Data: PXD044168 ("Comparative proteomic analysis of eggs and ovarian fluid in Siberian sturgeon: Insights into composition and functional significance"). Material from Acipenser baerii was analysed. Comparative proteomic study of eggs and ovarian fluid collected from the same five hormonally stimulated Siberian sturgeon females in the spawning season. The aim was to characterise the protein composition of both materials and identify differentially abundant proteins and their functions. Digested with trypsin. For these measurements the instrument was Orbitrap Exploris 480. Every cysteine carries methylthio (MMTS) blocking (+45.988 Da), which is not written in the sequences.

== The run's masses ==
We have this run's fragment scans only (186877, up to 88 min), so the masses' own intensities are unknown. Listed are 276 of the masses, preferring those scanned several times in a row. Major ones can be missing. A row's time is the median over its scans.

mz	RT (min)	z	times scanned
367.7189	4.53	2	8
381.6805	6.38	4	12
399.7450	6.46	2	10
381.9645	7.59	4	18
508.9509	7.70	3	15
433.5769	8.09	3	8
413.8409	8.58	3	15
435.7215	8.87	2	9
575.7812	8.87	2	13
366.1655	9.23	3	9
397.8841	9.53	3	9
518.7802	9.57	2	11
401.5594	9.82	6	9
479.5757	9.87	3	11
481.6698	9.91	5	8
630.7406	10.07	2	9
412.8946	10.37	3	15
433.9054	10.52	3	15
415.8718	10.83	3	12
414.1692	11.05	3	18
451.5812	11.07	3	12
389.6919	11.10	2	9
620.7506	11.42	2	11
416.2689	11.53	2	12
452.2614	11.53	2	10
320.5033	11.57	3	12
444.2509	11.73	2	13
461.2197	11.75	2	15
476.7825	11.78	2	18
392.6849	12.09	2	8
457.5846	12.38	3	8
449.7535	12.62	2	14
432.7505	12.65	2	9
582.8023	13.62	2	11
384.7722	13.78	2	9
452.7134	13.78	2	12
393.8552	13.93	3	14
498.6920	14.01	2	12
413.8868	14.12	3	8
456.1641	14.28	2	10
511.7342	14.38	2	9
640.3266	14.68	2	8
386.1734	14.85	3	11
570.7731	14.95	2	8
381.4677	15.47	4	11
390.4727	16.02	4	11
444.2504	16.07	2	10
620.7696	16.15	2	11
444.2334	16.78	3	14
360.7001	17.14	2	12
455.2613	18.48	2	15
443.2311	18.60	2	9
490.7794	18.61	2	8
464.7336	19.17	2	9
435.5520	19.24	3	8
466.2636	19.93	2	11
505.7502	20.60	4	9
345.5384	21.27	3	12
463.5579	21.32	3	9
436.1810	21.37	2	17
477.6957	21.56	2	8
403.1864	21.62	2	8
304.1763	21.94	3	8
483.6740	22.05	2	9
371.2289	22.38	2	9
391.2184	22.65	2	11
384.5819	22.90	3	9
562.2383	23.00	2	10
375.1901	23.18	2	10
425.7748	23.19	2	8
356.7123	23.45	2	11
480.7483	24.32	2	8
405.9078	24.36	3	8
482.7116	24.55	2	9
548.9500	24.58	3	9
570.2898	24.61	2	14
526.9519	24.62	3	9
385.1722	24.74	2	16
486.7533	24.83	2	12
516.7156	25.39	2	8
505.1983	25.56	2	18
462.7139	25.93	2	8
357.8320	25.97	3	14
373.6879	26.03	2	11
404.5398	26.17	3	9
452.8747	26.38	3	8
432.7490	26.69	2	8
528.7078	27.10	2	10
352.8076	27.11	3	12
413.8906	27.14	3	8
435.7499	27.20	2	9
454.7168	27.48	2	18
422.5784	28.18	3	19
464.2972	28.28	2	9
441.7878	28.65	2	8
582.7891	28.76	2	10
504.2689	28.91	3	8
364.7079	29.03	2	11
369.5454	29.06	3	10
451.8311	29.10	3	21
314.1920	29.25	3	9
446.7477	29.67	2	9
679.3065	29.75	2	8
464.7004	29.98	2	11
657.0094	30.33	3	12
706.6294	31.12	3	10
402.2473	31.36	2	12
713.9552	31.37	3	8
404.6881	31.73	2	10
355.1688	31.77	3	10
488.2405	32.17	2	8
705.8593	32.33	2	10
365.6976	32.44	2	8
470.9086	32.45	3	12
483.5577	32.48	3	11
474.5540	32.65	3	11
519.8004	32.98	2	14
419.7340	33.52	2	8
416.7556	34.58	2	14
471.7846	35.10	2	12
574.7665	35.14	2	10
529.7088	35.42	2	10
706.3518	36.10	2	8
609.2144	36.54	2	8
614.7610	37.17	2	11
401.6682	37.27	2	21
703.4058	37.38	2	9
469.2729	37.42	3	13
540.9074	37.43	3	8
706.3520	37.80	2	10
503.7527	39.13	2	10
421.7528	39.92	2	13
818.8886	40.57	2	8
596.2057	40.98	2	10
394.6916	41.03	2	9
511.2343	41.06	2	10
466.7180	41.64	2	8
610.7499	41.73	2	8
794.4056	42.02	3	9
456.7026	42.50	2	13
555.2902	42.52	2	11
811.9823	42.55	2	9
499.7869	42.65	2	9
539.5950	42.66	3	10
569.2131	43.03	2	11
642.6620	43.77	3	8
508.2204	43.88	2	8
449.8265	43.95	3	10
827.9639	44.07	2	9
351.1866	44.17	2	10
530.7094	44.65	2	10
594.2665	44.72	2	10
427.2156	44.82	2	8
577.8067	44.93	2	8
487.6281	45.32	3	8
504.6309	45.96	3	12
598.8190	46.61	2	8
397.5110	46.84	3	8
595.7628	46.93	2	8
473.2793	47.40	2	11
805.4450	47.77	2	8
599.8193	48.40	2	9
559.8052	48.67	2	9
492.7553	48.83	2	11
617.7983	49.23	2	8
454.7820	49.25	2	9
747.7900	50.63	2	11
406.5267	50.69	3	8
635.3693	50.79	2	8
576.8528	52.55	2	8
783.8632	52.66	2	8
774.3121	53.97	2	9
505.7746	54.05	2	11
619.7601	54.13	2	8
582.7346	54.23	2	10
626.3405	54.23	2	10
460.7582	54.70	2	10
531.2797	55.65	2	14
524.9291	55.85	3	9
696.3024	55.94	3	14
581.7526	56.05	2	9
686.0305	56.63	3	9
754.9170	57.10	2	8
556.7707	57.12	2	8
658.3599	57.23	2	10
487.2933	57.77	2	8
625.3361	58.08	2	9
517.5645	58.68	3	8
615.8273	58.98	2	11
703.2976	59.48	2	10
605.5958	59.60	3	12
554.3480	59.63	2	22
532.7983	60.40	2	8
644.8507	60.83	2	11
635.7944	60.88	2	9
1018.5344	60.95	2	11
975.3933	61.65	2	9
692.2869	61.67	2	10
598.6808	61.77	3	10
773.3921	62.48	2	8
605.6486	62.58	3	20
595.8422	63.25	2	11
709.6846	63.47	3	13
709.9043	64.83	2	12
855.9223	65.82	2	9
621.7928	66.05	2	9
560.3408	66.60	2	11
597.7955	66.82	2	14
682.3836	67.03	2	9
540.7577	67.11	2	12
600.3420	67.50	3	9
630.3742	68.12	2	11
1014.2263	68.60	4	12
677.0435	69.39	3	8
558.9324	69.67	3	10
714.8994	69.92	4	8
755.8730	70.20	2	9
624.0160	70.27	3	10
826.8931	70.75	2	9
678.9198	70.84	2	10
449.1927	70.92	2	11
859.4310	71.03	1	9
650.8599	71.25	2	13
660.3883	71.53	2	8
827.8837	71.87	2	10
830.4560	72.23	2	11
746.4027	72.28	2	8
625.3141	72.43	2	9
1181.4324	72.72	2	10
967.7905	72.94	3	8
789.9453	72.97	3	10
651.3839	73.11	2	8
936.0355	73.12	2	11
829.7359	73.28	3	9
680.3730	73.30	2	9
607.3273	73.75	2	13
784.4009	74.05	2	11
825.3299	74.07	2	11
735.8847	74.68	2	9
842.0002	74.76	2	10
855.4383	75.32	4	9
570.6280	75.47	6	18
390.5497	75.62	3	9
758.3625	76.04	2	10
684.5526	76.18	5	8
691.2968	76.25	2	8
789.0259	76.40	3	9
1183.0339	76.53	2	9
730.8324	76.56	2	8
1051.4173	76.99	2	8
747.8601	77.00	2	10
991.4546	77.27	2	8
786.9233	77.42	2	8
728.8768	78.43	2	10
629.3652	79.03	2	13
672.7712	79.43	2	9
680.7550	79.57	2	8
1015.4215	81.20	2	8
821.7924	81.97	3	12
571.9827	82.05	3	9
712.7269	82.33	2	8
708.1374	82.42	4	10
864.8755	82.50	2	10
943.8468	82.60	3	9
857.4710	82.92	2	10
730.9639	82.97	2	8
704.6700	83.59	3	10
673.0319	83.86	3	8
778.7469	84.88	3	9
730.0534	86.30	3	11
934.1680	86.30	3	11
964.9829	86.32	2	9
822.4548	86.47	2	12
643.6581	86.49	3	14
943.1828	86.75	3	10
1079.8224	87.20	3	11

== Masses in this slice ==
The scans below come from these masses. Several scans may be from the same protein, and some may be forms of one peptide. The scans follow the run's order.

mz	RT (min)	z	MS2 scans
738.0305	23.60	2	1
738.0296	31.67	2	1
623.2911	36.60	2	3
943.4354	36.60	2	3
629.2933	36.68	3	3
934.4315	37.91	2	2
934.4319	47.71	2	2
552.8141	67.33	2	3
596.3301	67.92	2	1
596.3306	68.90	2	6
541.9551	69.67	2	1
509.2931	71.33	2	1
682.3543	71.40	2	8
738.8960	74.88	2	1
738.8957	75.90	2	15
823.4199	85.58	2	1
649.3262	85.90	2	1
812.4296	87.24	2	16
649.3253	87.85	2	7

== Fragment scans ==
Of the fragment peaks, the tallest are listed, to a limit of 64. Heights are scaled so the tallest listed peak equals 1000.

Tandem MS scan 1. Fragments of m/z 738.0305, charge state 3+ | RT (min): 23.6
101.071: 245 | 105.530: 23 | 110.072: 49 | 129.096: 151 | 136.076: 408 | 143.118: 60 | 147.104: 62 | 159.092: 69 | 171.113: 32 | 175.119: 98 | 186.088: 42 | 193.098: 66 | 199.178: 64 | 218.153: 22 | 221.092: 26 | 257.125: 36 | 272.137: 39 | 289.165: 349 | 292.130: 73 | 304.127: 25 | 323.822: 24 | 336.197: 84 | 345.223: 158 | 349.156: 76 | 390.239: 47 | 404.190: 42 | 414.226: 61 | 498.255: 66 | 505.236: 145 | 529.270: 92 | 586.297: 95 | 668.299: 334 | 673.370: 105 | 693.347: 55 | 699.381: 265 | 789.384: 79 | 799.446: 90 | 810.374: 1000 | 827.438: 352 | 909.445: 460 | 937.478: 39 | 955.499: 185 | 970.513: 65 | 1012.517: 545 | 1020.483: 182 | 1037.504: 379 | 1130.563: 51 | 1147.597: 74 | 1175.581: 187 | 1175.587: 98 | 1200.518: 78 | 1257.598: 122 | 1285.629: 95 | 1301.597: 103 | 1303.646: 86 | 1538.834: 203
Call: AVRSDGLQQGYQVAAYTDNR
Conf.: high, 99%
Matched peaks:
101.071: 245 <imm Q> | 105.530: 23 <?> | 110.072: 49 <?> | 129.096: 151 <?> | 136.076: 408 <imm Y> | 143.118: 60 <a2> | 147.104: 62 <?> | 159.092: 69 <?> | 171.113: 32 <b2> | 175.119: 98 <y1> | 186.088: 42 <internal QG> | 193.098: 66 <internal GY-28> | 199.178: 64 <?> | 218.153: 22 <?> | 221.092: 26 <internal GY> | 257.125: 36 <internal QQ> | 272.137: 39 <y2-17> | 289.165: 349 <y2> | 292.130: 73 <internal YQ> | 304.127: 25 <?> | 323.822: 24 <?> | 336.197: 84 <?> | 345.223: 158 <?> | 349.156: 76 <?> | 390.239: 47 <?> | 404.190: 42 <y3> | 414.226: 61 <b8(2+)> | 498.255: 66 <b10-17(2+)> | 505.236: 145 <y4> | 529.270: 92 <b5> | 586.297: 95 <b6> | 668.299: 334 <y5> | 673.370: 105 <?> | 693.347: 55 <b13-17(2+)> | 699.381: 265 <b7> | 789.384: 79 <?> | 799.446: 90 <a8> | 810.374: 1000 <y7> | 827.438: 352 <b8> | 909.445: 460 <y8> | 937.478: 39 <b9-18> | 955.499: 185 <b9> | 970.513: 65 <?> | 1012.517: 545 <b10> | 1020.483: 182 <y9-17> | 1037.504: 379 <y9> | 1130.563: 51 <?> | 1147.597: 74 <?> | 1175.581: 187 <b11> | 1175.587: 98 <?> | 1200.518: 78 <?> | 1257.598: 122 <y11> | 1285.629: 95 <b12-18> | 1301.597: 103 <?> | 1303.646: 86 <b12> | 1538.834: 203 <?>

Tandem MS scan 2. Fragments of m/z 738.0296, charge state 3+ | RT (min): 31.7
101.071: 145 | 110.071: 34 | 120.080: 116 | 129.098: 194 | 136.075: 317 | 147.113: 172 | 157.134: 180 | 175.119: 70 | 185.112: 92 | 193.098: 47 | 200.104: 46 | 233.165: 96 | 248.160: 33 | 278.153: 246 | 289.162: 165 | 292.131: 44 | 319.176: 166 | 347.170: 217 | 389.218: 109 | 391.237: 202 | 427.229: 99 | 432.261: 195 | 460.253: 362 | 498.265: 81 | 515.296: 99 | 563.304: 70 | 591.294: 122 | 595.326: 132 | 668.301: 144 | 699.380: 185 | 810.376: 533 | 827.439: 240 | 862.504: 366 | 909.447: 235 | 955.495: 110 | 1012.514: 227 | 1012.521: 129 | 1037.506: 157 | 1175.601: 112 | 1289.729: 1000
The same precursor as scan 1, but 8 min later. Shared peaks include that scan's b10, b11, y1, y2, y5, y7, y8 and y9.
Call: AVRSDGLQQGYQVAAYTDNR
Conf.: high, 99%
Matched peaks:
101.071: 145 <imm Q> | 110.071: 34 <?> | 120.080: 116 <?> | 129.098: 194 <?> | 136.075: 317 <imm Y> | 147.113: 172 <?> | 157.134: 180 <?> | 175.119: 70 <y1> | 185.112: 92 <?> | 193.098: 47 <?> | 200.104: 46 <?> | 233.165: 96 <?> | 248.160: 33 <?> | 278.153: 246 <?> | 289.162: 165 <y2> | 292.131: 44 <?> | 319.176: 166 <?> | 347.170: 217 <?> | 389.218: 109 <?> | 391.237: 202 <?> | 427.229: 99 <internal GLQQ> | 432.261: 195 <?> | 460.253: 362 <?> | 498.265: 81 <?> | 515.296: 99 <?> | 563.304: 70 <?> | 591.294: 122 <?> | 595.326: 132 <?> | 668.301: 144 <y5> | 699.380: 185 <b7> | 810.376: 533 <y7> | 827.439: 240 <b8> | 862.504: 366 <?> | 909.447: 235 <y8> | 955.495: 110 <b9> | 1012.514: 227 <b10> | 1012.521: 129 <?> | 1037.506: 157 <y9> | 1175.601: 112 <b11> | 1289.729: 1000 <?>

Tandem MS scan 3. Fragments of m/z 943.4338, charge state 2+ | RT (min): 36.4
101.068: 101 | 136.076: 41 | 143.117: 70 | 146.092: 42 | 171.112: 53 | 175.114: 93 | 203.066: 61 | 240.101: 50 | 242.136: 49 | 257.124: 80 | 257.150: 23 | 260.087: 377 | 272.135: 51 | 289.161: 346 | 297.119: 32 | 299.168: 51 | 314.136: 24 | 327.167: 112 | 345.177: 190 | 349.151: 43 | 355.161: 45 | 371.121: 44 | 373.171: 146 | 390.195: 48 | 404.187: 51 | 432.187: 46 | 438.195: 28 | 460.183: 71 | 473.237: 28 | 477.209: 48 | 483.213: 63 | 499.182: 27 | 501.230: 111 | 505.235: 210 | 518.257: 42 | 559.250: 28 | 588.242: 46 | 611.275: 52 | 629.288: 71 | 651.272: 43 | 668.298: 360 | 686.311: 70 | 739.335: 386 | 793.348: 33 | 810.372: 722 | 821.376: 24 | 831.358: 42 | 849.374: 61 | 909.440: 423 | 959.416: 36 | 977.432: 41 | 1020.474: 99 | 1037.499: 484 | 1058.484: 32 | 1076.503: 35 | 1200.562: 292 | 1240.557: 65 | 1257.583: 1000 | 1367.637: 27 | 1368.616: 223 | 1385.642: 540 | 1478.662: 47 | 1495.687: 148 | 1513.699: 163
Compared with scan 2, this peptide measures about 326.21 Da lighter. Recurring here: scan 2's y2, y5, y7, y8 and y9. Moved by the same mass: scan 2's b7 to 373.171 (b4 here), b8 to 501.230 (b5 here), b9 to 629.288 (b6 here), b10 to 686.311 (b7 here), b11 to 849.374 (b8 here).
Call: SDGLQQGYQVAAYTDNR
Conf.: high, 99%
Matched peaks:
101.068: 101 <?> | 136.076: 41 <imm Y> | 143.117: 70 <internal GL-28> | 146.092: 42 <?> | 171.112: 53 <internal GL> | 175.114: 93 <?> | 203.066: 61 <b2> | 240.101: 50 <?> | 242.136: 49 <?> | 257.124: 80 <internal QQ> | 257.150: 23 <?> | 260.087: 377 <b3> | 272.135: 51 <y2-17> | 289.161: 346 <y2> | 297.119: 32 <?> | 299.168: 51 <internal GLQ> | 314.136: 24 <?> | 327.167: 112 <?> | 345.177: 190 <a4> | 349.151: 43 <internal QGY> | 355.161: 45 <b4-18> | 371.121: 44 <?> | 373.171: 146 <b4> | 390.195: 48 <?> | 404.187: 51 <y3> | 432.187: 46 <?> | 438.195: 28 <?> | 460.183: 71 <?> | 473.237: 28 <a5> | 477.209: 48 <internal QQGY> | 483.213: 63 <?> | 499.182: 27 <?> | 501.230: 111 <b5> | 505.235: 210 <y4> | 518.257: 42 <?> | 559.250: 28 <?> | 588.242: 46 <?> | 611.275: 52 <b6-18> | 629.288: 71 <b6> | 651.272: 43 <y5-17> | 668.298: 360 <y5> | 686.311: 70 <b7> | 739.335: 386 <y6> | 793.348: 33 <y7-17> | 810.372: 722 <y7> | 821.376: 24 <a8> | 831.358: 42 <b8-18> | 849.374: 61 <b8> | 909.440: 423 <y8> | 959.416: 36 <b9-18> | 977.432: 41 <b9> | 1020.474: 99 <y9-17> | 1037.499: 484 <y9> | 1058.484: 32 <b10-18> | 1076.503: 35 <b10> | 1200.562: 292 <y10> | 1240.557: 65 <y11-17> | 1257.583: 1000 <y11> | 1367.637: 27 <y12-18> | 1368.616: 223 <y12-17> | 1385.642: 540 <y12> | 1478.662: 47 <?> | 1495.687: 148 <y13-18> | 1513.699: 163 <y13>

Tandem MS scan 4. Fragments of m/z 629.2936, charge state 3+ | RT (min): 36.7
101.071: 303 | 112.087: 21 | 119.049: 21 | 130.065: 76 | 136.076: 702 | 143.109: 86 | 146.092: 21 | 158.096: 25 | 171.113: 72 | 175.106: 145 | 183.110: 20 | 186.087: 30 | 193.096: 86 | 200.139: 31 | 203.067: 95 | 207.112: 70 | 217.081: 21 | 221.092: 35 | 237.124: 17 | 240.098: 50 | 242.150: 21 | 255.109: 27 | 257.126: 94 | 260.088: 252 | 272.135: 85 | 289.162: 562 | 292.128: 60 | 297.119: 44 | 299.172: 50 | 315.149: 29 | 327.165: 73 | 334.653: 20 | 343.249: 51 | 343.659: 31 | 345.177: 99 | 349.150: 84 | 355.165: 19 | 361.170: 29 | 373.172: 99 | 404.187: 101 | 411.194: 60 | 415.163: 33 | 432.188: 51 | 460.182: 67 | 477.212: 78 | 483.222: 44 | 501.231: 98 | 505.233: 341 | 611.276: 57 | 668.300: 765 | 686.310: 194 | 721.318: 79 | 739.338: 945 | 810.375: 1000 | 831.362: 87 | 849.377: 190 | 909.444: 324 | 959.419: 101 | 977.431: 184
Same neutral mass as scan 3, in a different charge state and at about the same time. The peaks in common include that scan's b9, y2, y3, y4, y5, y6, y7 and y8.
Call: SDGLQQGYQVAAYTDNR
Conf.: high, 99%
Matched peaks:
101.071: 303 <imm Q> | 112.087: 21 <imm R-17> | 119.049: 21 <?> | 130.065: 76 <?> | 136.076: 702 <imm Y> | 143.109: 86 <?> | 146.092: 21 <?> | 158.096: 25 <?> | 171.113: 72 <internal GL> | 175.106: 145 <?> | 183.110: 20 <?> | 186.087: 30 <internal QG> | 193.096: 86 <internal GY-28> | 200.139: 31 <?> | 203.067: 95 <b2> | 207.112: 70 <?> | 217.081: 21 <internal TD> | 221.092: 35 <internal GY> | 237.124: 17 <?> | 240.098: 50 <?> | 242.150: 21 <internal LQ> | 255.109: 27 <?> | 257.126: 94 <internal QQ> | 260.088: 252 <b3> | 272.135: 85 <y2-17> | 289.162: 562 <y2> | 292.128: 60 <internal YQ> | 297.119: 44 <?> | 299.172: 50 <internal GLQ> | 315.149: 29 <?> | 327.165: 73 <?> | 334.653: 20 <y5(2+)> | 343.249: 51 <?> | 343.659: 31 <?> | 345.177: 99 <a4> | 349.150: 84 <internal QGY> | 355.165: 19 <b4-18> | 361.170: 29 <y6-18(2+)> | 373.172: 99 <b4> | 404.187: 101 <y3> | 411.194: 60 <?> | 415.163: 33 <?> | 432.188: 51 <?> | 460.182: 67 <?> | 477.212: 78 <internal QQGY> | 483.222: 44 <b5-18> | 501.231: 98 <b5> | 505.233: 341 <y4> | 611.276: 57 <b6-18> | 668.300: 765 <y5> | 686.310: 194 <b7> | 721.318: 79 <?> | 739.338: 945 <y6> | 810.375: 1000 <y7> | 831.362: 87 <b8-18> | 849.377: 190 <b8> | 909.444: 324 <y8> | 959.419: 101 <b9-18> | 977.431: 184 <b9>

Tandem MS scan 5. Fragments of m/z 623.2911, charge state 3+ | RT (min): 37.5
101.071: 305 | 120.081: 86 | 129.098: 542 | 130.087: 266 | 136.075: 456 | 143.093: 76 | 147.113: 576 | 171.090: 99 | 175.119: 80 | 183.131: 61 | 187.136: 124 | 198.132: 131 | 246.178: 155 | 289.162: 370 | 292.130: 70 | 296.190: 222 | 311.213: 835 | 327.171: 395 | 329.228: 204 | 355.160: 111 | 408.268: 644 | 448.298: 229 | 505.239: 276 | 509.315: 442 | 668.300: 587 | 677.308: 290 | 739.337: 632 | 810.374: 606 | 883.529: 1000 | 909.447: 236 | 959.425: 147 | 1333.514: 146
Against scan 3, this peptide measures about 18.00 Da lighter. Recurring here: scan 3's y2, y4, y6, y7 and y8. Shifted by that mass: that scan's b4 to 355.160, b7 to 668.300, b9 to 959.425.
Call: SD(-18.01)GLQQGYQVAAYTDNR
Conf.: low, 55%
Alternative assignments: S(-18.01)DGLQQGYQVAAYTDNR (very low, 30%)
Positional isomers that this scan does not fully resolve.
Matched peaks (top candidate):
101.071: 305 <imm Q> | 120.081: 86 <?> | 129.098: 542 <?> | 130.087: 266 <?> | 136.075: 456 <imm Y> | 143.093: 76 <?> | 147.113: 576 <?> | 171.090: 99 <?> | 175.119: 80 <y1> | 183.131: 61 <?> | 187.136: 124 <?> | 198.132: 131 <?> | 246.178: 155 <?> | 289.162: 370 <y2> | 292.130: 70 <?> | 296.190: 222 <?> | 311.213: 835 <?> | 327.171: 395 <?> | 329.228: 204 <?> | 355.160: 111 <b4> | 408.268: 644 <?> | 448.298: 229 <?> | 505.239: 276 <y4> | 509.315: 442 <?> | 668.300: 587 <b7> | 677.308: 290 <?> | 739.337: 632 <y6> | 810.374: 606 <y7> | 883.529: 1000 <?> | 909.447: 236 <y8> | 959.425: 147 <b9> | 1333.514: 146 <?>

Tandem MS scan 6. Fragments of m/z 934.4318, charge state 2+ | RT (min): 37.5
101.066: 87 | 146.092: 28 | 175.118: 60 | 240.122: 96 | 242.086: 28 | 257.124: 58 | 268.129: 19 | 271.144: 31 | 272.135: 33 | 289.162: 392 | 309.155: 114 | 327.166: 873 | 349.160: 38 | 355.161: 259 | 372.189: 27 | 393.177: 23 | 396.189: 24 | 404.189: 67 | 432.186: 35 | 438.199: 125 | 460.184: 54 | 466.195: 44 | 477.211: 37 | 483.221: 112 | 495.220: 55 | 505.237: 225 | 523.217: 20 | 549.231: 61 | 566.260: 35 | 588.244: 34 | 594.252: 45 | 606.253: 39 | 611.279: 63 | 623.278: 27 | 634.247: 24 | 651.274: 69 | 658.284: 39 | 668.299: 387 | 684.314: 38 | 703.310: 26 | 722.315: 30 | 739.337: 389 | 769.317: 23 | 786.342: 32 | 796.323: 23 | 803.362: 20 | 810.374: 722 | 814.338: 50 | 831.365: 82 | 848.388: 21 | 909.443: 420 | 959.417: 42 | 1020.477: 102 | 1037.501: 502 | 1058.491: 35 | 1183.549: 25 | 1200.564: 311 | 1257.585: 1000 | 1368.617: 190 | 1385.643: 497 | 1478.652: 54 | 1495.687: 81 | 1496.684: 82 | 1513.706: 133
Compared with scan 3, the neutral mass is about 18.00 Da lighter. Shared peaks include that scan's y4, y6, y7, y8, y9, y11, y12 and y13. Moved by the same mass: scan 3's b4 to 355.161, b5 to 483.221, b6 to 611.279, b7 to 668.299, b8 to 831.365.
Call: SD(-18.01)GLQQGYQVAAYTDNR
Conf.: low, 60%
Alternative assignments: S(-18.01)DGLQQGYQVAAYTDNR (very low, 30%)
Positional isomers that this scan does not fully resolve.
Matched peaks (top candidate):
101.066: 87 <?> | 146.092: 28 <?> | 175.118: 60 <y1> | 240.122: 96 <?> | 242.086: 28 <?> | 257.124: 58 <internal QQ> | 268.129: 19 <internal D(-18.01)GL> | 271.144: 31 <?> | 272.135: 33 <y2-17> | 289.162: 392 <y2> | 309.155: 114 <?> | 327.166: 873 <a4> | 349.160: 38 <?> | 355.161: 259 <b4> | 372.189: 27 <?> | 393.177: 23 <?> | 396.189: 24 <internal D(-18.01)GLQ> | 404.189: 67 <y3> | 432.186: 35 <?> | 438.199: 125 <?> | 460.184: 54 <?> | 466.195: 44 <b5-17> | 477.211: 37 <internal QQGY> | 483.221: 112 <b5> | 495.220: 55 <?> | 505.237: 225 <y4> | 523.217: 20 <?> | 549.231: 61 <?> | 566.260: 35 <?> | 588.244: 34 <?> | 594.252: 45 <b6-17> | 606.253: 39 <?> | 611.279: 63 <b6> | 623.278: 27 <?> | 634.247: 24 <?> | 651.274: 69 <b7-17> | 658.284: 39 <?> | 668.299: 387 <b7> | 684.314: 38 <y12-18(2+)> | 703.310: 26 <?> | 722.315: 30 <y6-17> | 739.337: 389 <y6> | 769.317: 23 <?> | 786.342: 32 <?> | 796.323: 23 <?> | 803.362: 20 <?> | 810.374: 722 <y7> | 814.338: 50 <b8-17> | 831.365: 82 <b8> | 848.388: 21 <?> | 909.443: 420 <y8> | 959.417: 42 <b9> | 1020.477: 102 <y9-17> | 1037.501: 502 <y9> | 1058.491: 35 <b10> | 1183.549: 25 <?> | 1200.564: 311 <b12> | 1257.585: 1000 <y11> | 1368.617: 190 <y12-17> | 1385.643: 497 <y12> | 1478.652: 54 <?> | 1495.687: 81 <y13-18> | 1496.684: 82 <y13-17> | 1513.706: 133 <y13>

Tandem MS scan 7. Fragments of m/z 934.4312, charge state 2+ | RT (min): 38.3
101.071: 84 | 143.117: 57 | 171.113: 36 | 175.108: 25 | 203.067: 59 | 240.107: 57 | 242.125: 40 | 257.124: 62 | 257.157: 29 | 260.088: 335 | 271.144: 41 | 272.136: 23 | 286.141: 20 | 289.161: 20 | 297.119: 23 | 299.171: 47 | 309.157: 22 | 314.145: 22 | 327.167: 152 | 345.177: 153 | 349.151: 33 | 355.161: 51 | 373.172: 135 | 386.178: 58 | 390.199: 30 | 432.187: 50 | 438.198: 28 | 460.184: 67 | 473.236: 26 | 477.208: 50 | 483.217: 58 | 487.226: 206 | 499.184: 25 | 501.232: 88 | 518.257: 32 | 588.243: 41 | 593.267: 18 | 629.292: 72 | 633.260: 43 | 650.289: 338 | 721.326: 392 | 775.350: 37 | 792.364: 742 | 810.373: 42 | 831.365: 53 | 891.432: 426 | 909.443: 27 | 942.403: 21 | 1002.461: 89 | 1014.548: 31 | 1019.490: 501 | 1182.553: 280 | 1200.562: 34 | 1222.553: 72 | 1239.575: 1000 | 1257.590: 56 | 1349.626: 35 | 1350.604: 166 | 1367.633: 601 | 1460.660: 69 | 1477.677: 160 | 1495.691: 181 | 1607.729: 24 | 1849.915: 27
Call: no reliable match

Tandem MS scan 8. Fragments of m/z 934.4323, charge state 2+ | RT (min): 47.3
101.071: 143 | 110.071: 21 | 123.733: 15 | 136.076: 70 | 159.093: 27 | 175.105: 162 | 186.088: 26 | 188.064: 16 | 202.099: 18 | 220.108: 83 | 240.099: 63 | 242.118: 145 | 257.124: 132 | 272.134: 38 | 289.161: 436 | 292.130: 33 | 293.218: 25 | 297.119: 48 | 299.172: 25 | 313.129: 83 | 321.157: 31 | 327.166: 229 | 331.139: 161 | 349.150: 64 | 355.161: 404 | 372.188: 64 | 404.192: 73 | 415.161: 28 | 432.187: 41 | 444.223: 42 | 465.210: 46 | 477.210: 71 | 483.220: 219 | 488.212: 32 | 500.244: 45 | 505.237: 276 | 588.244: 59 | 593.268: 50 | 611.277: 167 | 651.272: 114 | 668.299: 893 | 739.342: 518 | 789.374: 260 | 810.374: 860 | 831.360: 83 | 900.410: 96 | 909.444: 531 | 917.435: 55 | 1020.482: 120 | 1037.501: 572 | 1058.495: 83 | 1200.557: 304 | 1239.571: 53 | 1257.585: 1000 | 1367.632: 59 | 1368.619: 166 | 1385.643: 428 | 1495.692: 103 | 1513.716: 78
Compared with scan 3, the neutral mass is about 18.00 Da lighter. The peaks in common include that scan's y4, y6, y7, y8, y9, y11, y12 and y13. Moved by the same mass: scan 3's b4 to 355.161, b5 to 483.220, b6 to 611.277, b7 to 668.299, b8 to 831.360.
Call: SD(-18.01)GLQQGYQVAAYTDNR
Conf.: low, 60%
Alternative assignments: S(-18.01)DGLQQGYQVAAYTDNR (very low, 30%)
Positional isomers that this scan does not fully resolve.
Matched peaks (top candidate):
101.071: 143 <imm Q> | 110.071: 21 <?> | 123.733: 15 <?> | 136.076: 70 <imm Y> | 159.093: 27 <?> | 175.105: 162 <?> | 186.088: 26 <internal QG> | 188.064: 16 <?> | 202.099: 18 <?> | 220.108: 83 <?> | 240.099: 63 <?> | 242.118: 145 <?> | 257.124: 132 <internal QQ> | 272.134: 38 <y2-17> | 289.161: 436 <y2> | 292.130: 33 <internal YQ> | 293.218: 25 <?> | 297.119: 48 <?> | 299.172: 25 <internal GLQ> | 313.129: 83 <?> | 321.157: 31 <?> | 327.166: 229 <a4> | 331.139: 161 <?> | 349.150: 64 <internal QGY> | 355.161: 404 <b4> | 372.188: 64 <?> | 404.192: 73 <y3> | 415.161: 28 <?> | 432.187: 41 <?> | 444.223: 42 <?> | 465.210: 46 <b5-18> | 477.210: 71 <internal QQGY> | 483.220: 219 <b5> | 488.212: 32 <y4-17> | 500.244: 45 <?> | 505.237: 276 <y4> | 588.244: 59 <?> | 593.268: 50 <b6-18> | 611.277: 167 <b6> | 651.272: 114 <b7-17> | 668.299: 893 <b7> | 739.342: 518 <y6> | 789.374: 260 <?> | 810.374: 860 <y7> | 831.360: 83 <b8> | 900.410: 96 <?> | 909.444: 531 <y8> | 917.435: 55 <?> | 1020.482: 120 <y9-17> | 1037.501: 572 <y9> | 1058.495: 83 <b10> | 1200.557: 304 <b12> | 1239.571: 53 <y11-18> | 1257.585: 1000 <y11> | 1367.632: 59 <y12-18> | 1368.619: 166 <y12-17> | 1385.643: 428 <y12> | 1495.692: 103 <y13-18> | 1513.716: 78 <y13>

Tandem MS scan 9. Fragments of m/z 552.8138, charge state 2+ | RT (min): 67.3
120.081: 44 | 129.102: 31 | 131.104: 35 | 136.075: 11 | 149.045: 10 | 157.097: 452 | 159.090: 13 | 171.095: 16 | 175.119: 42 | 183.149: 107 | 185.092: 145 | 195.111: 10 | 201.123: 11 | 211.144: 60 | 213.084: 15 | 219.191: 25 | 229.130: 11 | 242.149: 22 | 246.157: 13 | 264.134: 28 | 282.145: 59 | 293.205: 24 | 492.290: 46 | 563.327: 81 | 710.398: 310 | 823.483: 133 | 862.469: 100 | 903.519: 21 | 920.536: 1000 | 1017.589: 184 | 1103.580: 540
Call: SPPIFAFVAR
Conf.: high, 99%
Matched peaks:
120.081: 44 <imm F> | 129.102: 31 <?> | 131.104: 35 <?> | 136.075: 11 <?> | 149.045: 10 <?> | 157.097: 452 <a2> | 159.090: 13 <?> | 171.095: 16 <?> | 175.119: 42 <y1> | 183.149: 107 <internal PI-28> | 185.092: 145 <b2> | 195.111: 10 <internal PP> | 201.123: 11 <?> | 211.144: 60 <internal PI> | 213.084: 15 <?> | 219.191: 25 <?> | 229.130: 11 <y2-17> | 242.149: 22 <?> | 246.157: 13 <y2> | 264.134: 28 <b3-18> | 282.145: 59 <b3> | 293.205: 24 <?> | 492.290: 46 <y4> | 563.327: 81 <y5> | 710.398: 310 <y6> | 823.483: 133 <y7> | 862.469: 100 <?> | 903.519: 21 <?> | 920.536: 1000 <y8> | 1017.589: 184 <y9> | 1103.580: 540 <?>

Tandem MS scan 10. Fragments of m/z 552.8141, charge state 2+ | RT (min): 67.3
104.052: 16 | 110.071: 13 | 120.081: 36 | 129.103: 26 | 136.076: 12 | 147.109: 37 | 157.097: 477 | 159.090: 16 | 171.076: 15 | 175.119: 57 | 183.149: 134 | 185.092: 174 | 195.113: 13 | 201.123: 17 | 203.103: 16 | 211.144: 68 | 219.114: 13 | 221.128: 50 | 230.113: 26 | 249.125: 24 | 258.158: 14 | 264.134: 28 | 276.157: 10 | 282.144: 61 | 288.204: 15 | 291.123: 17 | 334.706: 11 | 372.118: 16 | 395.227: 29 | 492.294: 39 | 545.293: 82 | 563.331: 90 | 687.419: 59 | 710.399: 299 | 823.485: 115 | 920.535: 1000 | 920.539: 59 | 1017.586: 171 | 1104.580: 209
The same precursor as scan 9 and at about the same time. The peaks in common include that scan's b3, y1, y4, y5, y6, y7, y8 and y9.
Call: SPPIFAFVAR
Conf.: high, 99%
Matched peaks:
104.052: 16 <?> | 110.071: 13 <?> | 120.081: 36 <imm F> | 129.103: 26 <?> | 136.076: 12 <?> | 147.109: 37 <?> | 157.097: 477 <a2> | 159.090: 16 <?> | 171.076: 15 <?> | 175.119: 57 <y1> | 183.149: 134 <internal PI-28> | 185.092: 174 <b2> | 195.113: 13 <internal PP> | 201.123: 17 <?> | 203.103: 16 <?> | 211.144: 68 <internal PI> | 219.114: 13 <internal FA> | 221.128: 50 <?> | 230.113: 26 <?> | 249.125: 24 <?> | 258.158: 14 <?> | 264.134: 28 <b3-18> | 276.157: 10 <?> | 282.144: 61 <b3> | 288.204: 15 <?> | 291.123: 17 <?> | 334.706: 11 <?> | 372.118: 16 <?> | 395.227: 29 <b4> | 492.294: 39 <y4> | 545.293: 82 <?> | 563.331: 90 <y5> | 687.419: 59 <?> | 710.399: 299 <y6> | 823.485: 115 <y7> | 920.535: 1000 <y8> | 920.539: 59 <?> | 1017.586: 171 <y9> | 1104.580: 209 <?>

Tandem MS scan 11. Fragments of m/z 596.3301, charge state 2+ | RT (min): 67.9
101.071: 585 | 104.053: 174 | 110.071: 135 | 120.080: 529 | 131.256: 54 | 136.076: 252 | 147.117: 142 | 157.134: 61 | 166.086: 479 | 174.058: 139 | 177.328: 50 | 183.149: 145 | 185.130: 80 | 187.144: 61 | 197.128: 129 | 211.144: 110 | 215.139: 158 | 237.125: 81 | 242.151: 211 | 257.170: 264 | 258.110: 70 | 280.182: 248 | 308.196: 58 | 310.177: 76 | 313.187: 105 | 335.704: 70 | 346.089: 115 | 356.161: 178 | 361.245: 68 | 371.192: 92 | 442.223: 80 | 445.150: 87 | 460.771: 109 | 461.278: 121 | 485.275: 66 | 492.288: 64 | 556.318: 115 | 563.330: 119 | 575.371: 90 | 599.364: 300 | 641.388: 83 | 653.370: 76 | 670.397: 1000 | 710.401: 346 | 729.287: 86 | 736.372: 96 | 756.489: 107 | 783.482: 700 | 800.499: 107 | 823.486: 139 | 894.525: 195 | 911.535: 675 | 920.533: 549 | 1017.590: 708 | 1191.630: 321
Relative to scan 10, this peptide measures about 87.03 Da heavier. The peaks in common include scan 10's y4, y5, y6, y7, y8 and y9.
Call: SSPPIFAFVAR
Conf.: high, 99%
Matched peaks:
101.071: 585 <?> | 104.053: 174 <?> | 110.071: 135 <?> | 120.080: 529 <imm F> | 131.256: 54 <?> | 136.076: 252 <?> | 147.117: 142 <?> | 157.134: 61 <?> | 166.086: 479 <?> | 174.058: 139 <?> | 177.328: 50 <?> | 183.149: 145 <?> | 185.130: 80 <?> | 187.144: 61 <?> | 197.128: 129 <?> | 211.144: 110 <?> | 215.139: 158 <?> | 237.125: 81 <?> | 242.151: 211 <?> | 257.170: 264 <?> | 258.110: 70 <?> | 280.182: 248 <?> | 308.196: 58 <internal PPI> | 310.177: 76 <?> | 313.187: 105 <?> | 335.704: 70 <?> | 346.089: 115 <?> | 356.161: 178 <?> | 361.245: 68 <?> | 371.192: 92 <?> | 442.223: 80 <?> | 445.150: 87 <?> | 460.771: 109 <y8(2+)> | 461.278: 121 <?> | 485.275: 66 <?> | 492.288: 64 <y4> | 556.318: 115 <?> | 563.330: 119 <y5> | 575.371: 90 <?> | 599.364: 300 <?> | 641.388: 83 <?> | 653.370: 76 <?> | 670.397: 1000 <?> | 710.401: 346 <y6> | 729.287: 86 <?> | 736.372: 96 <?> | 756.489: 107 <?> | 783.482: 700 <?> | 800.499: 107 <?> | 823.486: 139 <y7> | 894.525: 195 <?> | 911.535: 675 <?> | 920.533: 549 <y8> | 1017.590: 708 <y9> | 1191.630: 321 <?>

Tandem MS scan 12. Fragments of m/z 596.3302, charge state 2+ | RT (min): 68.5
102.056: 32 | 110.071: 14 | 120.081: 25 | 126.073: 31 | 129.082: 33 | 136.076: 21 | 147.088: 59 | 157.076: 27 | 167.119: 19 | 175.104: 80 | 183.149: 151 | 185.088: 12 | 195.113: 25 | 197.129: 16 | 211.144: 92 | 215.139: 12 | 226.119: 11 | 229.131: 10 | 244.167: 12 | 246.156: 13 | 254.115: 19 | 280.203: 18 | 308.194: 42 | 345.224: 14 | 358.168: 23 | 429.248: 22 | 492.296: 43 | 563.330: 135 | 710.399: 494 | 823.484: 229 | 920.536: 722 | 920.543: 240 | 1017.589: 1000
The same precursor as scan 11. The peaks in common include that scan's y4, y5, y6, y7, y8 and y9.
Call: SSPPIFAFVAR
Conf.: high, 99%
Matched peaks:
102.056: 32 <?> | 110.071: 14 <?> | 120.081: 25 <imm F> | 126.073: 31 <?> | 129.082: 33 <?> | 136.076: 21 <?> | 147.088: 59 <?> | 157.076: 27 <?> | 167.119: 19 <internal PP-28> | 175.104: 80 <?> | 183.149: 151 <internal PI-28> | 185.088: 12 <?> | 195.113: 25 <internal PP> | 197.129: 16 <?> | 211.144: 92 <internal PI> | 215.139: 12 <?> | 226.119: 11 <?> | 229.131: 10 <y2-17> | 244.167: 12 <?> | 246.156: 13 <y2> | 254.115: 19 <b3-18> | 280.203: 18 <?> | 308.194: 42 <?> | 345.224: 14 <y3> | 358.168: 23 <?> | 429.248: 22 <internal PIFA> | 492.296: 43 <y4> | 563.330: 135 <y5> | 710.399: 494 <y6> | 823.484: 229 <y7> | 920.536: 722 <y8> | 920.543: 240 <?> | 1017.589: 1000 <y9>

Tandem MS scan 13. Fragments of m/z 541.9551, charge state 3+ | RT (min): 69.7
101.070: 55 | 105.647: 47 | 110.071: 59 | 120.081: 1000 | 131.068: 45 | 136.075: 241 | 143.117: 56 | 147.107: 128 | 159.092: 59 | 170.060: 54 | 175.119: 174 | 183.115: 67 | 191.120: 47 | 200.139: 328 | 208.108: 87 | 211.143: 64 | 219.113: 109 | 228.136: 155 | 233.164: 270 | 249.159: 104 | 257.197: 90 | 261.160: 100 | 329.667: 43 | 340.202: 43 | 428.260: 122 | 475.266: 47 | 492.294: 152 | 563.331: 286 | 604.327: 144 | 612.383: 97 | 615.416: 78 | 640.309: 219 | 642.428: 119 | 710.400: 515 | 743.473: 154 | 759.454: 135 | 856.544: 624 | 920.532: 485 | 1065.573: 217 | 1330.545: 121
Relative to scan 12, this peptide measures about 432.20 Da heavier. The peaks in common include scan 12's y4, y5, y6 and y8.
Call: FLGDSSPPIFAFVAR
Conf.: fairly high, 90%
Matched peaks:
101.070: 55 <?> | 105.647: 47 <?> | 110.071: 59 <?> | 120.081: 1000 <imm F> | 131.068: 45 <?> | 136.075: 241 <?> | 143.117: 56 <?> | 147.107: 128 <?> | 159.092: 59 <?> | 170.060: 54 <?> | 175.119: 174 <y1> | 183.115: 67 <?> | 191.120: 47 <internal FA-28> | 200.139: 328 <?> | 208.108: 87 <?> | 211.143: 64 <internal PI> | 219.113: 109 <internal FA> | 228.136: 155 <?> | 233.164: 270 <a2> | 249.159: 104 <?> | 257.197: 90 <?> | 261.160: 100 <b2> | 329.667: 43 <?> | 340.202: 43 <?> | 428.260: 122 <?> | 475.266: 47 <y4-17> | 492.294: 152 <y4> | 563.331: 286 <y5> | 604.327: 144 <?> | 612.383: 97 <?> | 615.416: 78 <?> | 640.309: 219 <?> | 642.428: 119 <?> | 710.400: 515 <y6> | 743.473: 154 <?> | 759.454: 135 <?> | 856.544: 624 <?> | 920.532: 485 <y8> | 1065.573: 217 <?> | 1330.545: 121 <?>

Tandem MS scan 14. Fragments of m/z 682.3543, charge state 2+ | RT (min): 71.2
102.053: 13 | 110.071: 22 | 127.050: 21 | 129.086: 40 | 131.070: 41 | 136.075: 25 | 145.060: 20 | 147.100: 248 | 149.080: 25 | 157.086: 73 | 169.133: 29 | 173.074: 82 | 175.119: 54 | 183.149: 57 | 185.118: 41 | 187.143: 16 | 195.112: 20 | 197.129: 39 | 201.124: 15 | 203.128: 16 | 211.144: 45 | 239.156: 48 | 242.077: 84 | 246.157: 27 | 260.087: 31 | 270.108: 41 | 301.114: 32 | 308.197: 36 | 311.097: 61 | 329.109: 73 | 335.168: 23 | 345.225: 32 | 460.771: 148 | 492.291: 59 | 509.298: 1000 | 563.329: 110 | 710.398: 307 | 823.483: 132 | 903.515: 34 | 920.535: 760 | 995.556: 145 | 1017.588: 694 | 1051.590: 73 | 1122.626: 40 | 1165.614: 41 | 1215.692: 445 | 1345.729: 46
Compared with scan 12, the neutral mass is about 172.05 Da heavier. Shared peaks include that scan's y2, y3, y4, y5, y6, y7, y8 and y9.
Call: GDSSPPIFAFVAR
Conf.: high, 98%
Matched peaks:
102.053: 13 <?> | 110.071: 22 <?> | 127.050: 21 <?> | 129.086: 40 <?> | 131.070: 41 <?> | 136.075: 25 <?> | 145.060: 20 <a2> | 147.100: 248 <?> | 149.080: 25 <?> | 157.086: 73 <?> | 169.133: 29 <?> | 173.074: 82 <?> | 175.119: 54 <y1> | 183.149: 57 <internal PI-28> | 185.118: 41 <?> | 187.143: 16 <?> | 195.112: 20 <internal PP> | 197.129: 39 <?> | 201.124: 15 <?> | 203.128: 16 <?> | 211.144: 45 <internal PI> | 239.156: 48 <?> | 242.077: 84 <b3-18> | 246.157: 27 <y2> | 260.087: 31 <b3> | 270.108: 41 <?> | 301.114: 32 <?> | 308.197: 36 <internal PPI> | 311.097: 61 <?> | 329.109: 73 <b4-18> | 335.168: 23 <?> | 345.225: 32 <y3> | 460.771: 148 <y8(2+)> | 492.291: 59 <y4> | 509.298: 1000 <y9(2+)> | 563.329: 110 <y5> | 710.398: 307 <y6> | 823.483: 132 <y7> | 903.515: 34 <y8-17> | 920.535: 760 <y8> | 995.556: 145 <?> | 1017.588: 694 <y9> | 1051.590: 73 <?> | 1122.626: 40 <?> | 1165.614: 41 <?> | 1215.692: 445 <?> | 1345.729: 46 <?>

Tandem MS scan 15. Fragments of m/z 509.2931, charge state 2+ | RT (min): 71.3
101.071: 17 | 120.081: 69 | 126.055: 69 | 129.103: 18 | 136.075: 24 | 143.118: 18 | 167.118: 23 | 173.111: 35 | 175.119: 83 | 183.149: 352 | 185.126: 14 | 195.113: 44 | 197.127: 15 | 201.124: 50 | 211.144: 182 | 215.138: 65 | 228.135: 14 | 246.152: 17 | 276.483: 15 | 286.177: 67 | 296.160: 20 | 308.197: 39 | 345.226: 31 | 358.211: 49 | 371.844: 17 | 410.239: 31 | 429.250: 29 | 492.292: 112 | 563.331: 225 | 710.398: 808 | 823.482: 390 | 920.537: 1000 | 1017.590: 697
Compared with scan 9, this peptide measures about 87.04 Da lighter. Shared peaks include that scan's y1, y2, y4, y5, y6, y7 and y8.
Call: PPIFAFVAR
Conf.: fairly high, 90%
Matched peaks:
101.071: 17 <?> | 120.081: 69 <imm F> | 126.055: 69 <?> | 129.103: 18 <?> | 136.075: 24 <?> | 143.118: 18 <?> | 167.118: 23 <a2> | 173.111: 35 <?> | 175.119: 83 <y1> | 183.149: 352 <internal PI-28> | 185.126: 14 <?> | 195.113: 44 <b2> | 197.127: 15 <?> | 201.124: 50 <?> | 211.144: 182 <internal PI> | 215.138: 65 <?> | 228.135: 14 <?> | 246.152: 17 <y2> | 276.483: 15 <?> | 286.177: 67 <?> | 296.160: 20 <?> | 308.197: 39 <b3> | 345.226: 31 <y3> | 358.211: 49 <internal PIF> | 371.844: 17 <?> | 410.239: 31 <?> | 429.250: 29 <internal PIFA> | 492.292: 112 <y4> | 563.331: 225 <y5> | 710.398: 808 <y6> | 823.482: 390 <y7> | 920.537: 1000 <y8> | 1017.590: 697 <prec>

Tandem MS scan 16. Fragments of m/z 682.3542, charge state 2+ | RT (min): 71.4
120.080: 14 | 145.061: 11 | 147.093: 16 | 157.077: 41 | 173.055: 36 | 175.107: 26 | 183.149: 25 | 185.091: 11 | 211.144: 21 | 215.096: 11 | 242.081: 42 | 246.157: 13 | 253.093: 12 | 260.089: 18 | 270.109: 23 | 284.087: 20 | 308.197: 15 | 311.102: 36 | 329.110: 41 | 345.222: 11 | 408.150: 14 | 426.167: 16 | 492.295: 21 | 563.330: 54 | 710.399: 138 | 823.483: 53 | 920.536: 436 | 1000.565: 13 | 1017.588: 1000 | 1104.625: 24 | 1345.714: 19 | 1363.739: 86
Same precursor as scan 14 and at about the same time. The peaks in common include that scan's y2, y3, y4, y5, y6, y7, y8 and y9.
Call: GDSSPPIFAFVAR
Conf.: high, 99%
Matched peaks:
120.080: 14 <imm F> | 145.061: 11 <a2> | 147.093: 16 <?> | 157.077: 41 <?> | 173.055: 36 <b2> | 175.107: 26 <?> | 183.149: 25 <internal PI-28> | 185.091: 11 <internal SP> | 211.144: 21 <internal PI> | 215.096: 11 <?> | 242.081: 42 <b3-18> | 246.157: 13 <y2> | 253.093: 12 <?> | 260.089: 18 <b3> | 270.109: 23 <?> | 284.087: 20 <?> | 308.197: 15 <internal PPI> | 311.102: 36 <?> | 329.110: 41 <b4-18> | 345.222: 11 <y3> | 408.150: 14 <?> | 426.167: 16 <b5-18> | 492.295: 21 <y4> | 563.330: 54 <y5> | 710.399: 138 <y6> | 823.483: 53 <y7> | 920.536: 436 <y8> | 1000.565: 13 <y9-17> | 1017.588: 1000 <y9> | 1104.625: 24 <y10> | 1345.714: 19 <?> | 1363.739: 86 <?>

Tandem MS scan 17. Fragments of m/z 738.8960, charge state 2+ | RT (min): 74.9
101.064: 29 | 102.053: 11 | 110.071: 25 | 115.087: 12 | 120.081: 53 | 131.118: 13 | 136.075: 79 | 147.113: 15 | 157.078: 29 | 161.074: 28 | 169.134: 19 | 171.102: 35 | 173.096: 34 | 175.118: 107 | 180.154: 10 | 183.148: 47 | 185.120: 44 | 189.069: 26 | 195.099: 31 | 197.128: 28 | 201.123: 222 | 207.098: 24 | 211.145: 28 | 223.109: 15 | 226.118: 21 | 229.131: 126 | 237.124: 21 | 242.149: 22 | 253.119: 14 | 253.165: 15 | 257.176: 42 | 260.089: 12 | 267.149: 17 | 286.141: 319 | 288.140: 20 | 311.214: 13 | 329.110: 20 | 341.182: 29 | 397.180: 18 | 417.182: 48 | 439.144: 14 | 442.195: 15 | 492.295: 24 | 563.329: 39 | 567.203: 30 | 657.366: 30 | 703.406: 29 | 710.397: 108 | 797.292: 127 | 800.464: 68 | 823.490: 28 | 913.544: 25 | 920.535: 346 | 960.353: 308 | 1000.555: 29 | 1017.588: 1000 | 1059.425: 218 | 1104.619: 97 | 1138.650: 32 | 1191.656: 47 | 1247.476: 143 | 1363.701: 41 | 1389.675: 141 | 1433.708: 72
Against scan 14, the neutral mass is about 113.08 Da heavier. Shared peaks include that scan's y1, y4, y5, y6, y7, y8 and y9.
Call: LGDSSPPIFAFVAR
Conf.: high, 99%
Matched peaks:
101.064: 29 <?> | 102.053: 11 <?> | 110.071: 25 <?> | 115.087: 12 <?> | 120.081: 53 <imm F> | 131.118: 13 <?> | 136.075: 79 <?> | 147.113: 15 <?> | 157.078: 29 <?> | 161.074: 28 <?> | 169.134: 19 <?> | 171.102: 35 <?> | 173.096: 34 <?> | 175.118: 107 <y1> | 180.154: 10 <?> | 183.148: 47 <internal PI-28> | 185.120: 44 <?> | 189.069: 26 <?> | 195.099: 31 <?> | 197.128: 28 <?> | 201.123: 222 <?> | 207.098: 24 <?> | 211.145: 28 <internal PI> | 223.109: 15 <?> | 226.118: 21 <?> | 229.131: 126 <y2-17> | 237.124: 21 <?> | 242.149: 22 <?> | 253.119: 14 <?> | 253.165: 15 <?> | 257.176: 42 <?> | 260.089: 12 <internal GDS> | 267.149: 17 <?> | 286.141: 319 <b3> | 288.140: 20 <?> | 311.214: 13 <?> | 329.110: 20 <?> | 341.182: 29 <?> | 397.180: 18 <?> | 417.182: 48 <?> | 439.144: 14 <?> | 442.195: 15 <b5-18> | 492.295: 24 <y4> | 563.329: 39 <y5> | 567.203: 30 <?> | 657.366: 30 <?> | 703.406: 29 <?> | 710.397: 108 <y6> | 797.292: 127 <?> | 800.464: 68 <?> | 823.490: 28 <y7> | 913.544: 25 <?> | 920.535: 346 <y8> | 960.353: 308 <?> | 1000.555: 29 <y9-17> | 1017.588: 1000 <y9> | 1059.425: 218 <?> | 1104.619: 97 <y10> | 1138.650: 32 <?> | 1191.656: 47 <y11> | 1247.476: 143 <?> | 1363.701: 41 <y13> | 1389.675: 141 <?> | 1433.708: 72 <?>

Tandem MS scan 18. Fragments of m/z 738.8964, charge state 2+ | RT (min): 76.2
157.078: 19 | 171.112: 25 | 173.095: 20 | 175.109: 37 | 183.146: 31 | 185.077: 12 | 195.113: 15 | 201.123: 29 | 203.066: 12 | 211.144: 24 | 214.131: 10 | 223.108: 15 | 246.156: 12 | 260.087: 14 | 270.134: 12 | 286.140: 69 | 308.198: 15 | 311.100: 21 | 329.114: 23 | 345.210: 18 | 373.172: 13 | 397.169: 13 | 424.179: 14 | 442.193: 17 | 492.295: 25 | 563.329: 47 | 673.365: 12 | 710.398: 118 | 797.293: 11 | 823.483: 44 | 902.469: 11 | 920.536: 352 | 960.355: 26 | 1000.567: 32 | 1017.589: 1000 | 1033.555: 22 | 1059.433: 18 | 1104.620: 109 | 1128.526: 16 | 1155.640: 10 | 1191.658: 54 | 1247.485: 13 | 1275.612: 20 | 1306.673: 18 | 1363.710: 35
The same precursor as scan 17. Shared peaks include scan 17's y5, y6, y7, y8, y9, y10, y11 and y13.
Call: LGDSSPPIFAFVAR
Conf.: high, 99%
Matched peaks:
157.078: 19 <?> | 171.112: 25 <b2> | 173.095: 20 <?> | 175.109: 37 <?> | 183.146: 31 <?> | 185.077: 12 <?> | 195.113: 15 <internal PP> | 201.123: 29 <?> | 203.066: 12 <internal DS> | 211.144: 24 <internal PI> | 214.131: 10 <?> | 223.108: 15 <?> | 246.156: 12 <y2> | 260.087: 14 <internal GDS> | 270.134: 12 <?> | 286.140: 69 <b3> | 308.198: 15 <internal PPI> | 311.100: 21 <?> | 329.114: 23 <?> | 345.210: 18 <?> | 373.172: 13 <b4> | 397.169: 13 <?> | 424.179: 14 <?> | 442.193: 17 <b5-18> | 492.295: 25 <y4> | 563.329: 47 <y5> | 673.365: 12 <?> | 710.398: 118 <y6> | 797.293: 11 <?> | 823.483: 44 <y7> | 902.469: 11 <?> | 920.536: 352 <y8> | 960.355: 26 <?> | 1000.567: 32 <y9-17> | 1017.589: 1000 <y9> | 1033.555: 22 <?> | 1059.433: 18 <?> | 1104.620: 109 <y10> | 1128.526: 16 <?> | 1155.640: 10 <?> | 1191.658: 54 <y11> | 1247.485: 13 <?> | 1275.612: 20 <?> | 1306.673: 18 <y12> | 1363.710: 35 <y13>

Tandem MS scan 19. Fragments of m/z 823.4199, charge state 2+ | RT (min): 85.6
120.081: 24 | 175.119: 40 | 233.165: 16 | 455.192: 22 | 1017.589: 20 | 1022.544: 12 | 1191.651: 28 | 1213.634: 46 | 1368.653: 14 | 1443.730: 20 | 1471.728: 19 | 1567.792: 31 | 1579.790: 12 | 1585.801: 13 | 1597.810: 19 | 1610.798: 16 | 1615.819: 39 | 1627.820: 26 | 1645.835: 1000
Call: FLGDSSPPIFAFVAR + a sodium ion in place of a proton (+21.982 Da) (site open)
Conf.: low, 40%
Matched peaks:
120.081: 24 <imm F> | 175.119: 40 <y1> | 233.165: 16 <a2> | 455.192: 22 <b4> | 1017.589: 20 <y9> | 1022.544: 12 <?> | 1191.651: 28 <y11> | 1213.634: 46 <?> | 1368.653: 14 <y13-17> | 1443.730: 20 <a14> | 1471.728: 19 <b14> | 1567.792: 31 <?> | 1579.790: 12 <?> | 1585.801: 13 <?> | 1597.810: 19 <?> | 1610.798: 16 <?> | 1615.819: 39 <?> | 1627.820: 26 <?> | 1645.835: 1000 <prec>

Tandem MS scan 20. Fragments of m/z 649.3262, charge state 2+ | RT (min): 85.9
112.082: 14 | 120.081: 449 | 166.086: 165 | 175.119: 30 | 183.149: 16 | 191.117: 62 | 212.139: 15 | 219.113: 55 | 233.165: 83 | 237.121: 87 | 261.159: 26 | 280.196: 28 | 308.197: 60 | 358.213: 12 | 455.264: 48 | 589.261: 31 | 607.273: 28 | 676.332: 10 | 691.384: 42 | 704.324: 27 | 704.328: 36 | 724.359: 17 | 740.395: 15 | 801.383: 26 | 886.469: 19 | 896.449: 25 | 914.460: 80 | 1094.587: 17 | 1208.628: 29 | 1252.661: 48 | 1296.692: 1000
Relative to scan 13, this peptide measures about 326.21 Da lighter. Recurring here: scan 13's b2. Moved by the same mass: scan 13's y4 to 166.086 (y1 here), y5 to 237.121 (y2 here).
Call: FLGDSSPPIFAF
Conf.: high, 99%
Matched peaks:
112.082: 14 <?> | 120.081: 449 <imm F> | 166.086: 165 <y1> | 175.119: 30 <?> | 183.149: 16 <?> | 191.117: 62 <?> | 212.139: 15 <?> | 219.113: 55 <y2-18> | 233.165: 83 <a2> | 237.121: 87 <y2> | 261.159: 26 <b2> | 280.196: 28 <?> | 308.197: 60 <internal PPI> | 358.213: 12 <internal PIF> | 455.264: 48 <internal PPIF> | 589.261: 31 <b6-18> | 607.273: 28 <b6> | 676.332: 10 <a7> | 691.384: 42 <y6> | 704.324: 27 <b7> | 704.328: 36 <?> | 724.359: 17 <?> | 740.395: 15 <?> | 801.383: 26 <b8> | 886.469: 19 <a9> | 896.449: 25 <b9-18> | 914.460: 80 <b9> | 1094.587: 17 <?> | 1208.628: 29 <?> | 1252.661: 48 <?> | 1296.692: 1000 <?>

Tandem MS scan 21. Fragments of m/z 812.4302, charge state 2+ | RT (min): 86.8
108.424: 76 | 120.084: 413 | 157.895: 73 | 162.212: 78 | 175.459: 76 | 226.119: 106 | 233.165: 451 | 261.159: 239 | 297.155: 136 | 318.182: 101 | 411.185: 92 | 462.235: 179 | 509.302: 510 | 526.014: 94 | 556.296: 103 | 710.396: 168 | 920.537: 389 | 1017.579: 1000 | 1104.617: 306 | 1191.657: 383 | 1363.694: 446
Same neutral mass as scan 13, at another charge, but 17 min later. Shared peaks include scan 13's b2, y6 and y8.
Call: FLGDSSPPIFAFVAR
Conf.: high, 99%
Matched peaks:
108.424: 76 <?> | 120.084: 413 <?> | 157.895: 73 <?> | 162.212: 78 <?> | 175.459: 76 <?> | 226.119: 106 <?> | 233.165: 451 <a2> | 261.159: 239 <b2> | 297.155: 136 <?> | 318.182: 101 <b3> | 411.185: 92 <?> | 462.235: 179 <?> | 509.302: 510 <y9(2+)> | 526.014: 94 <?> | 556.296: 103 <?> | 710.396: 168 <y6> | 920.537: 389 <y8> | 1017.579: 1000 <y9> | 1104.617: 306 <y10> | 1191.657: 383 <y11> | 1363.694: 446 <y13>

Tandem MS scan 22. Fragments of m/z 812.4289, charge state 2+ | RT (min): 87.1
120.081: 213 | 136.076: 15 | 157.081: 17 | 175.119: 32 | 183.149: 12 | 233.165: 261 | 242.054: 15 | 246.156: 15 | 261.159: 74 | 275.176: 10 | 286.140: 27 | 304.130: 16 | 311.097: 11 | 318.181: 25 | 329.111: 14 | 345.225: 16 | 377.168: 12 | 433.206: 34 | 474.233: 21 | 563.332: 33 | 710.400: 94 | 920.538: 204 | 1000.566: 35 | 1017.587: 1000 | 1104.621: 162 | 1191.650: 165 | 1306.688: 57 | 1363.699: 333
The same neutral mass as scan 13, in a different charge state, but 17 min later. The peaks in common include scan 13's b2, y1, y5, y6 and y8.
Call: FLGDSSPPIFAFVAR
Conf.: high, 99%
Matched peaks:
120.081: 213 <imm F> | 136.076: 15 <?> | 157.081: 17 <?> | 175.119: 32 <y1> | 183.149: 12 <?> | 233.165: 261 <a2> | 242.054: 15 <?> | 246.156: 15 <y2> | 261.159: 74 <b2> | 275.176: 10 <?> | 286.140: 27 <internal LGD> | 304.130: 16 <?> | 311.097: 11 <?> | 318.181: 25 <b3> | 329.111: 14 <?> | 345.225: 16 <y3> | 377.168: 12 <?> | 433.206: 34 <b4> | 474.233: 21 <?> | 563.332: 33 <y5> | 710.400: 94 <y6> | 920.538: 204 <y8> | 1000.566: 35 <y9-17> | 1017.587: 1000 <y9> | 1104.621: 162 <y10> | 1191.650: 165 <y11> | 1306.688: 57 <y12> | 1363.699: 333 <y13>

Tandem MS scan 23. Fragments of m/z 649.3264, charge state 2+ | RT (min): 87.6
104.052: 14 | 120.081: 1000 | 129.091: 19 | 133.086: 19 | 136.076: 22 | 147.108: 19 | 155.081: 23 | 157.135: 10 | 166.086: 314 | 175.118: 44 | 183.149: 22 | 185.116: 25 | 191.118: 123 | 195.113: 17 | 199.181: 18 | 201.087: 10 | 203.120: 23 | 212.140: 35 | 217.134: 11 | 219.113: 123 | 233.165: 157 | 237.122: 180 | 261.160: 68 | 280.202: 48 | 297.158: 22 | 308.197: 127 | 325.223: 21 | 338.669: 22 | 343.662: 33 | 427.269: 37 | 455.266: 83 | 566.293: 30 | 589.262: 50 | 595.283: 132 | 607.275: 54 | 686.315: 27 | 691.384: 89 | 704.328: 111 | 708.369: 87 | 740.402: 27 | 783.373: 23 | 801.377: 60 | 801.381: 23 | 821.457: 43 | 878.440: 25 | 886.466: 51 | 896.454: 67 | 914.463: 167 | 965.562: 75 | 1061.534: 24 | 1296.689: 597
Same precursor as scan 20, but 2 min later. Recurring here: scan 20's b2, b6, b7, b8, b9, y1, y2 and y6.
Call: FLGDSSPPIFAF
Conf.: high, 99%
Matched peaks:
104.052: 14 <?> | 120.081: 1000 <imm F> | 129.091: 19 <?> | 133.086: 19 <?> | 136.076: 22 <?> | 147.108: 19 <?> | 155.081: 23 <?> | 157.135: 10 <?> | 166.086: 314 <y1> | 175.118: 44 <?> | 183.149: 22 <?> | 185.116: 25 <?> | 191.118: 123 <?> | 195.113: 17 <internal PP> | 199.181: 18 <?> | 201.087: 10 <?> | 203.120: 23 <?> | 212.140: 35 <?> | 217.134: 11 <?> | 219.113: 123 <y2-18> | 233.165: 157 <a2> | 237.122: 180 <y2> | 261.160: 68 <b2> | 280.202: 48 <?> | 297.158: 22 <?> | 308.197: 127 <internal PPI> | 325.223: 21 <?> | 338.669: 22 <?> | 343.662: 33 <?> | 427.269: 37 <?> | 455.266: 83 <internal PPIF> | 566.293: 30 <?> | 589.262: 50 <b6-18> | 595.283: 132 <?> | 607.275: 54 <b6> | 686.315: 27 <b7-18> | 691.384: 89 <y6> | 704.328: 111 <b7> | 708.369: 87 <?> | 740.402: 27 <?> | 783.373: 23 <b8-18> | 801.377: 60 <b8> | 801.381: 23 <?> | 821.457: 43 <?> | 878.440: 25 <?> | 886.466: 51 <a9> | 896.454: 67 <b9-18> | 914.463: 167 <b9> | 965.562: 75 <?> | 1061.534: 24 <b10> | 1296.689: 597 <?>

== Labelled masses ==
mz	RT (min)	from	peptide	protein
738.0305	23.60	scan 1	AVRSDGLQQGYQVAAYTDNR	Vitellogenin (E1AW13)
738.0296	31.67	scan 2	AVRSDGLQQGYQVAAYTDNR	Vitellogenin (E1AW13)
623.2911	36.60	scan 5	SD(-18.01)GLQQGYQVAAYTDNR (site uncertain)	Vitellogenin (E1AW13)
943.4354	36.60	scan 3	SDGLQQGYQVAAYTDNR	Vitellogenin (E1AW13)
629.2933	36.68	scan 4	SDGLQQGYQVAAYTDNR	Vitellogenin (E1AW13)
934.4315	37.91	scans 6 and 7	SD(-18.01)GLQQGYQVAAYTDNR (site uncertain)	Vitellogenin (E1AW13)
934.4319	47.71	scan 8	SD(-18.01)GLQQGYQVAAYTDNR (site uncertain)	Vitellogenin (E1AW13)
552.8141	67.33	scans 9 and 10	SPPIFAFVAR	Vitellogenin (E1AW13)
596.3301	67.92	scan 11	SSPPIFAFVAR	Vitellogenin (E1AW13)
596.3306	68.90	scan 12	SSPPIFAFVAR	Vitellogenin (E1AW13)
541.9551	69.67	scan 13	FLGDSSPPIFAFVAR	Vitellogenin (E1AW13)
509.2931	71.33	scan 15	PPIFAFVAR	Vitellogenin (E1AW13)
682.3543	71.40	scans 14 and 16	GDSSPPIFAFVAR	Vitellogenin (E1AW13)
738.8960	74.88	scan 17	LGDSSPPIFAFVAR	Vitellogenin (E1AW13)
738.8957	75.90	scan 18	LGDSSPPIFAFVAR	Vitellogenin (E1AW13)
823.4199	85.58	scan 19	FLGDSSPPIFAFVAR with a sodium ion in place of a proton (+21.982 Da) (unlocalised) (only a guess)	Vitellogenin (E1AW13), if the peptide is right
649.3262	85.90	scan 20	FLGDSSPPIFAF	Vitellogenin (E1AW13)
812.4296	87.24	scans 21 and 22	FLGDSSPPIFAFVAR	Vitellogenin (E1AW13)
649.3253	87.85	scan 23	FLGDSSPPIFAF	Vitellogenin (E1AW13)

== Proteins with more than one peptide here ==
- Scans 1, 2, 3, 4, 5, 6, 8, 9, 10, 11, 12, 13, 14, 15, 16, 17, 18, 20, 21, 22 and 23: 9 peptides of Vitellogenin (E1AW13, Acipenser baerii). These scans cover residues 1275-1309 of its 1669 residues. Scan 19 may belong here too.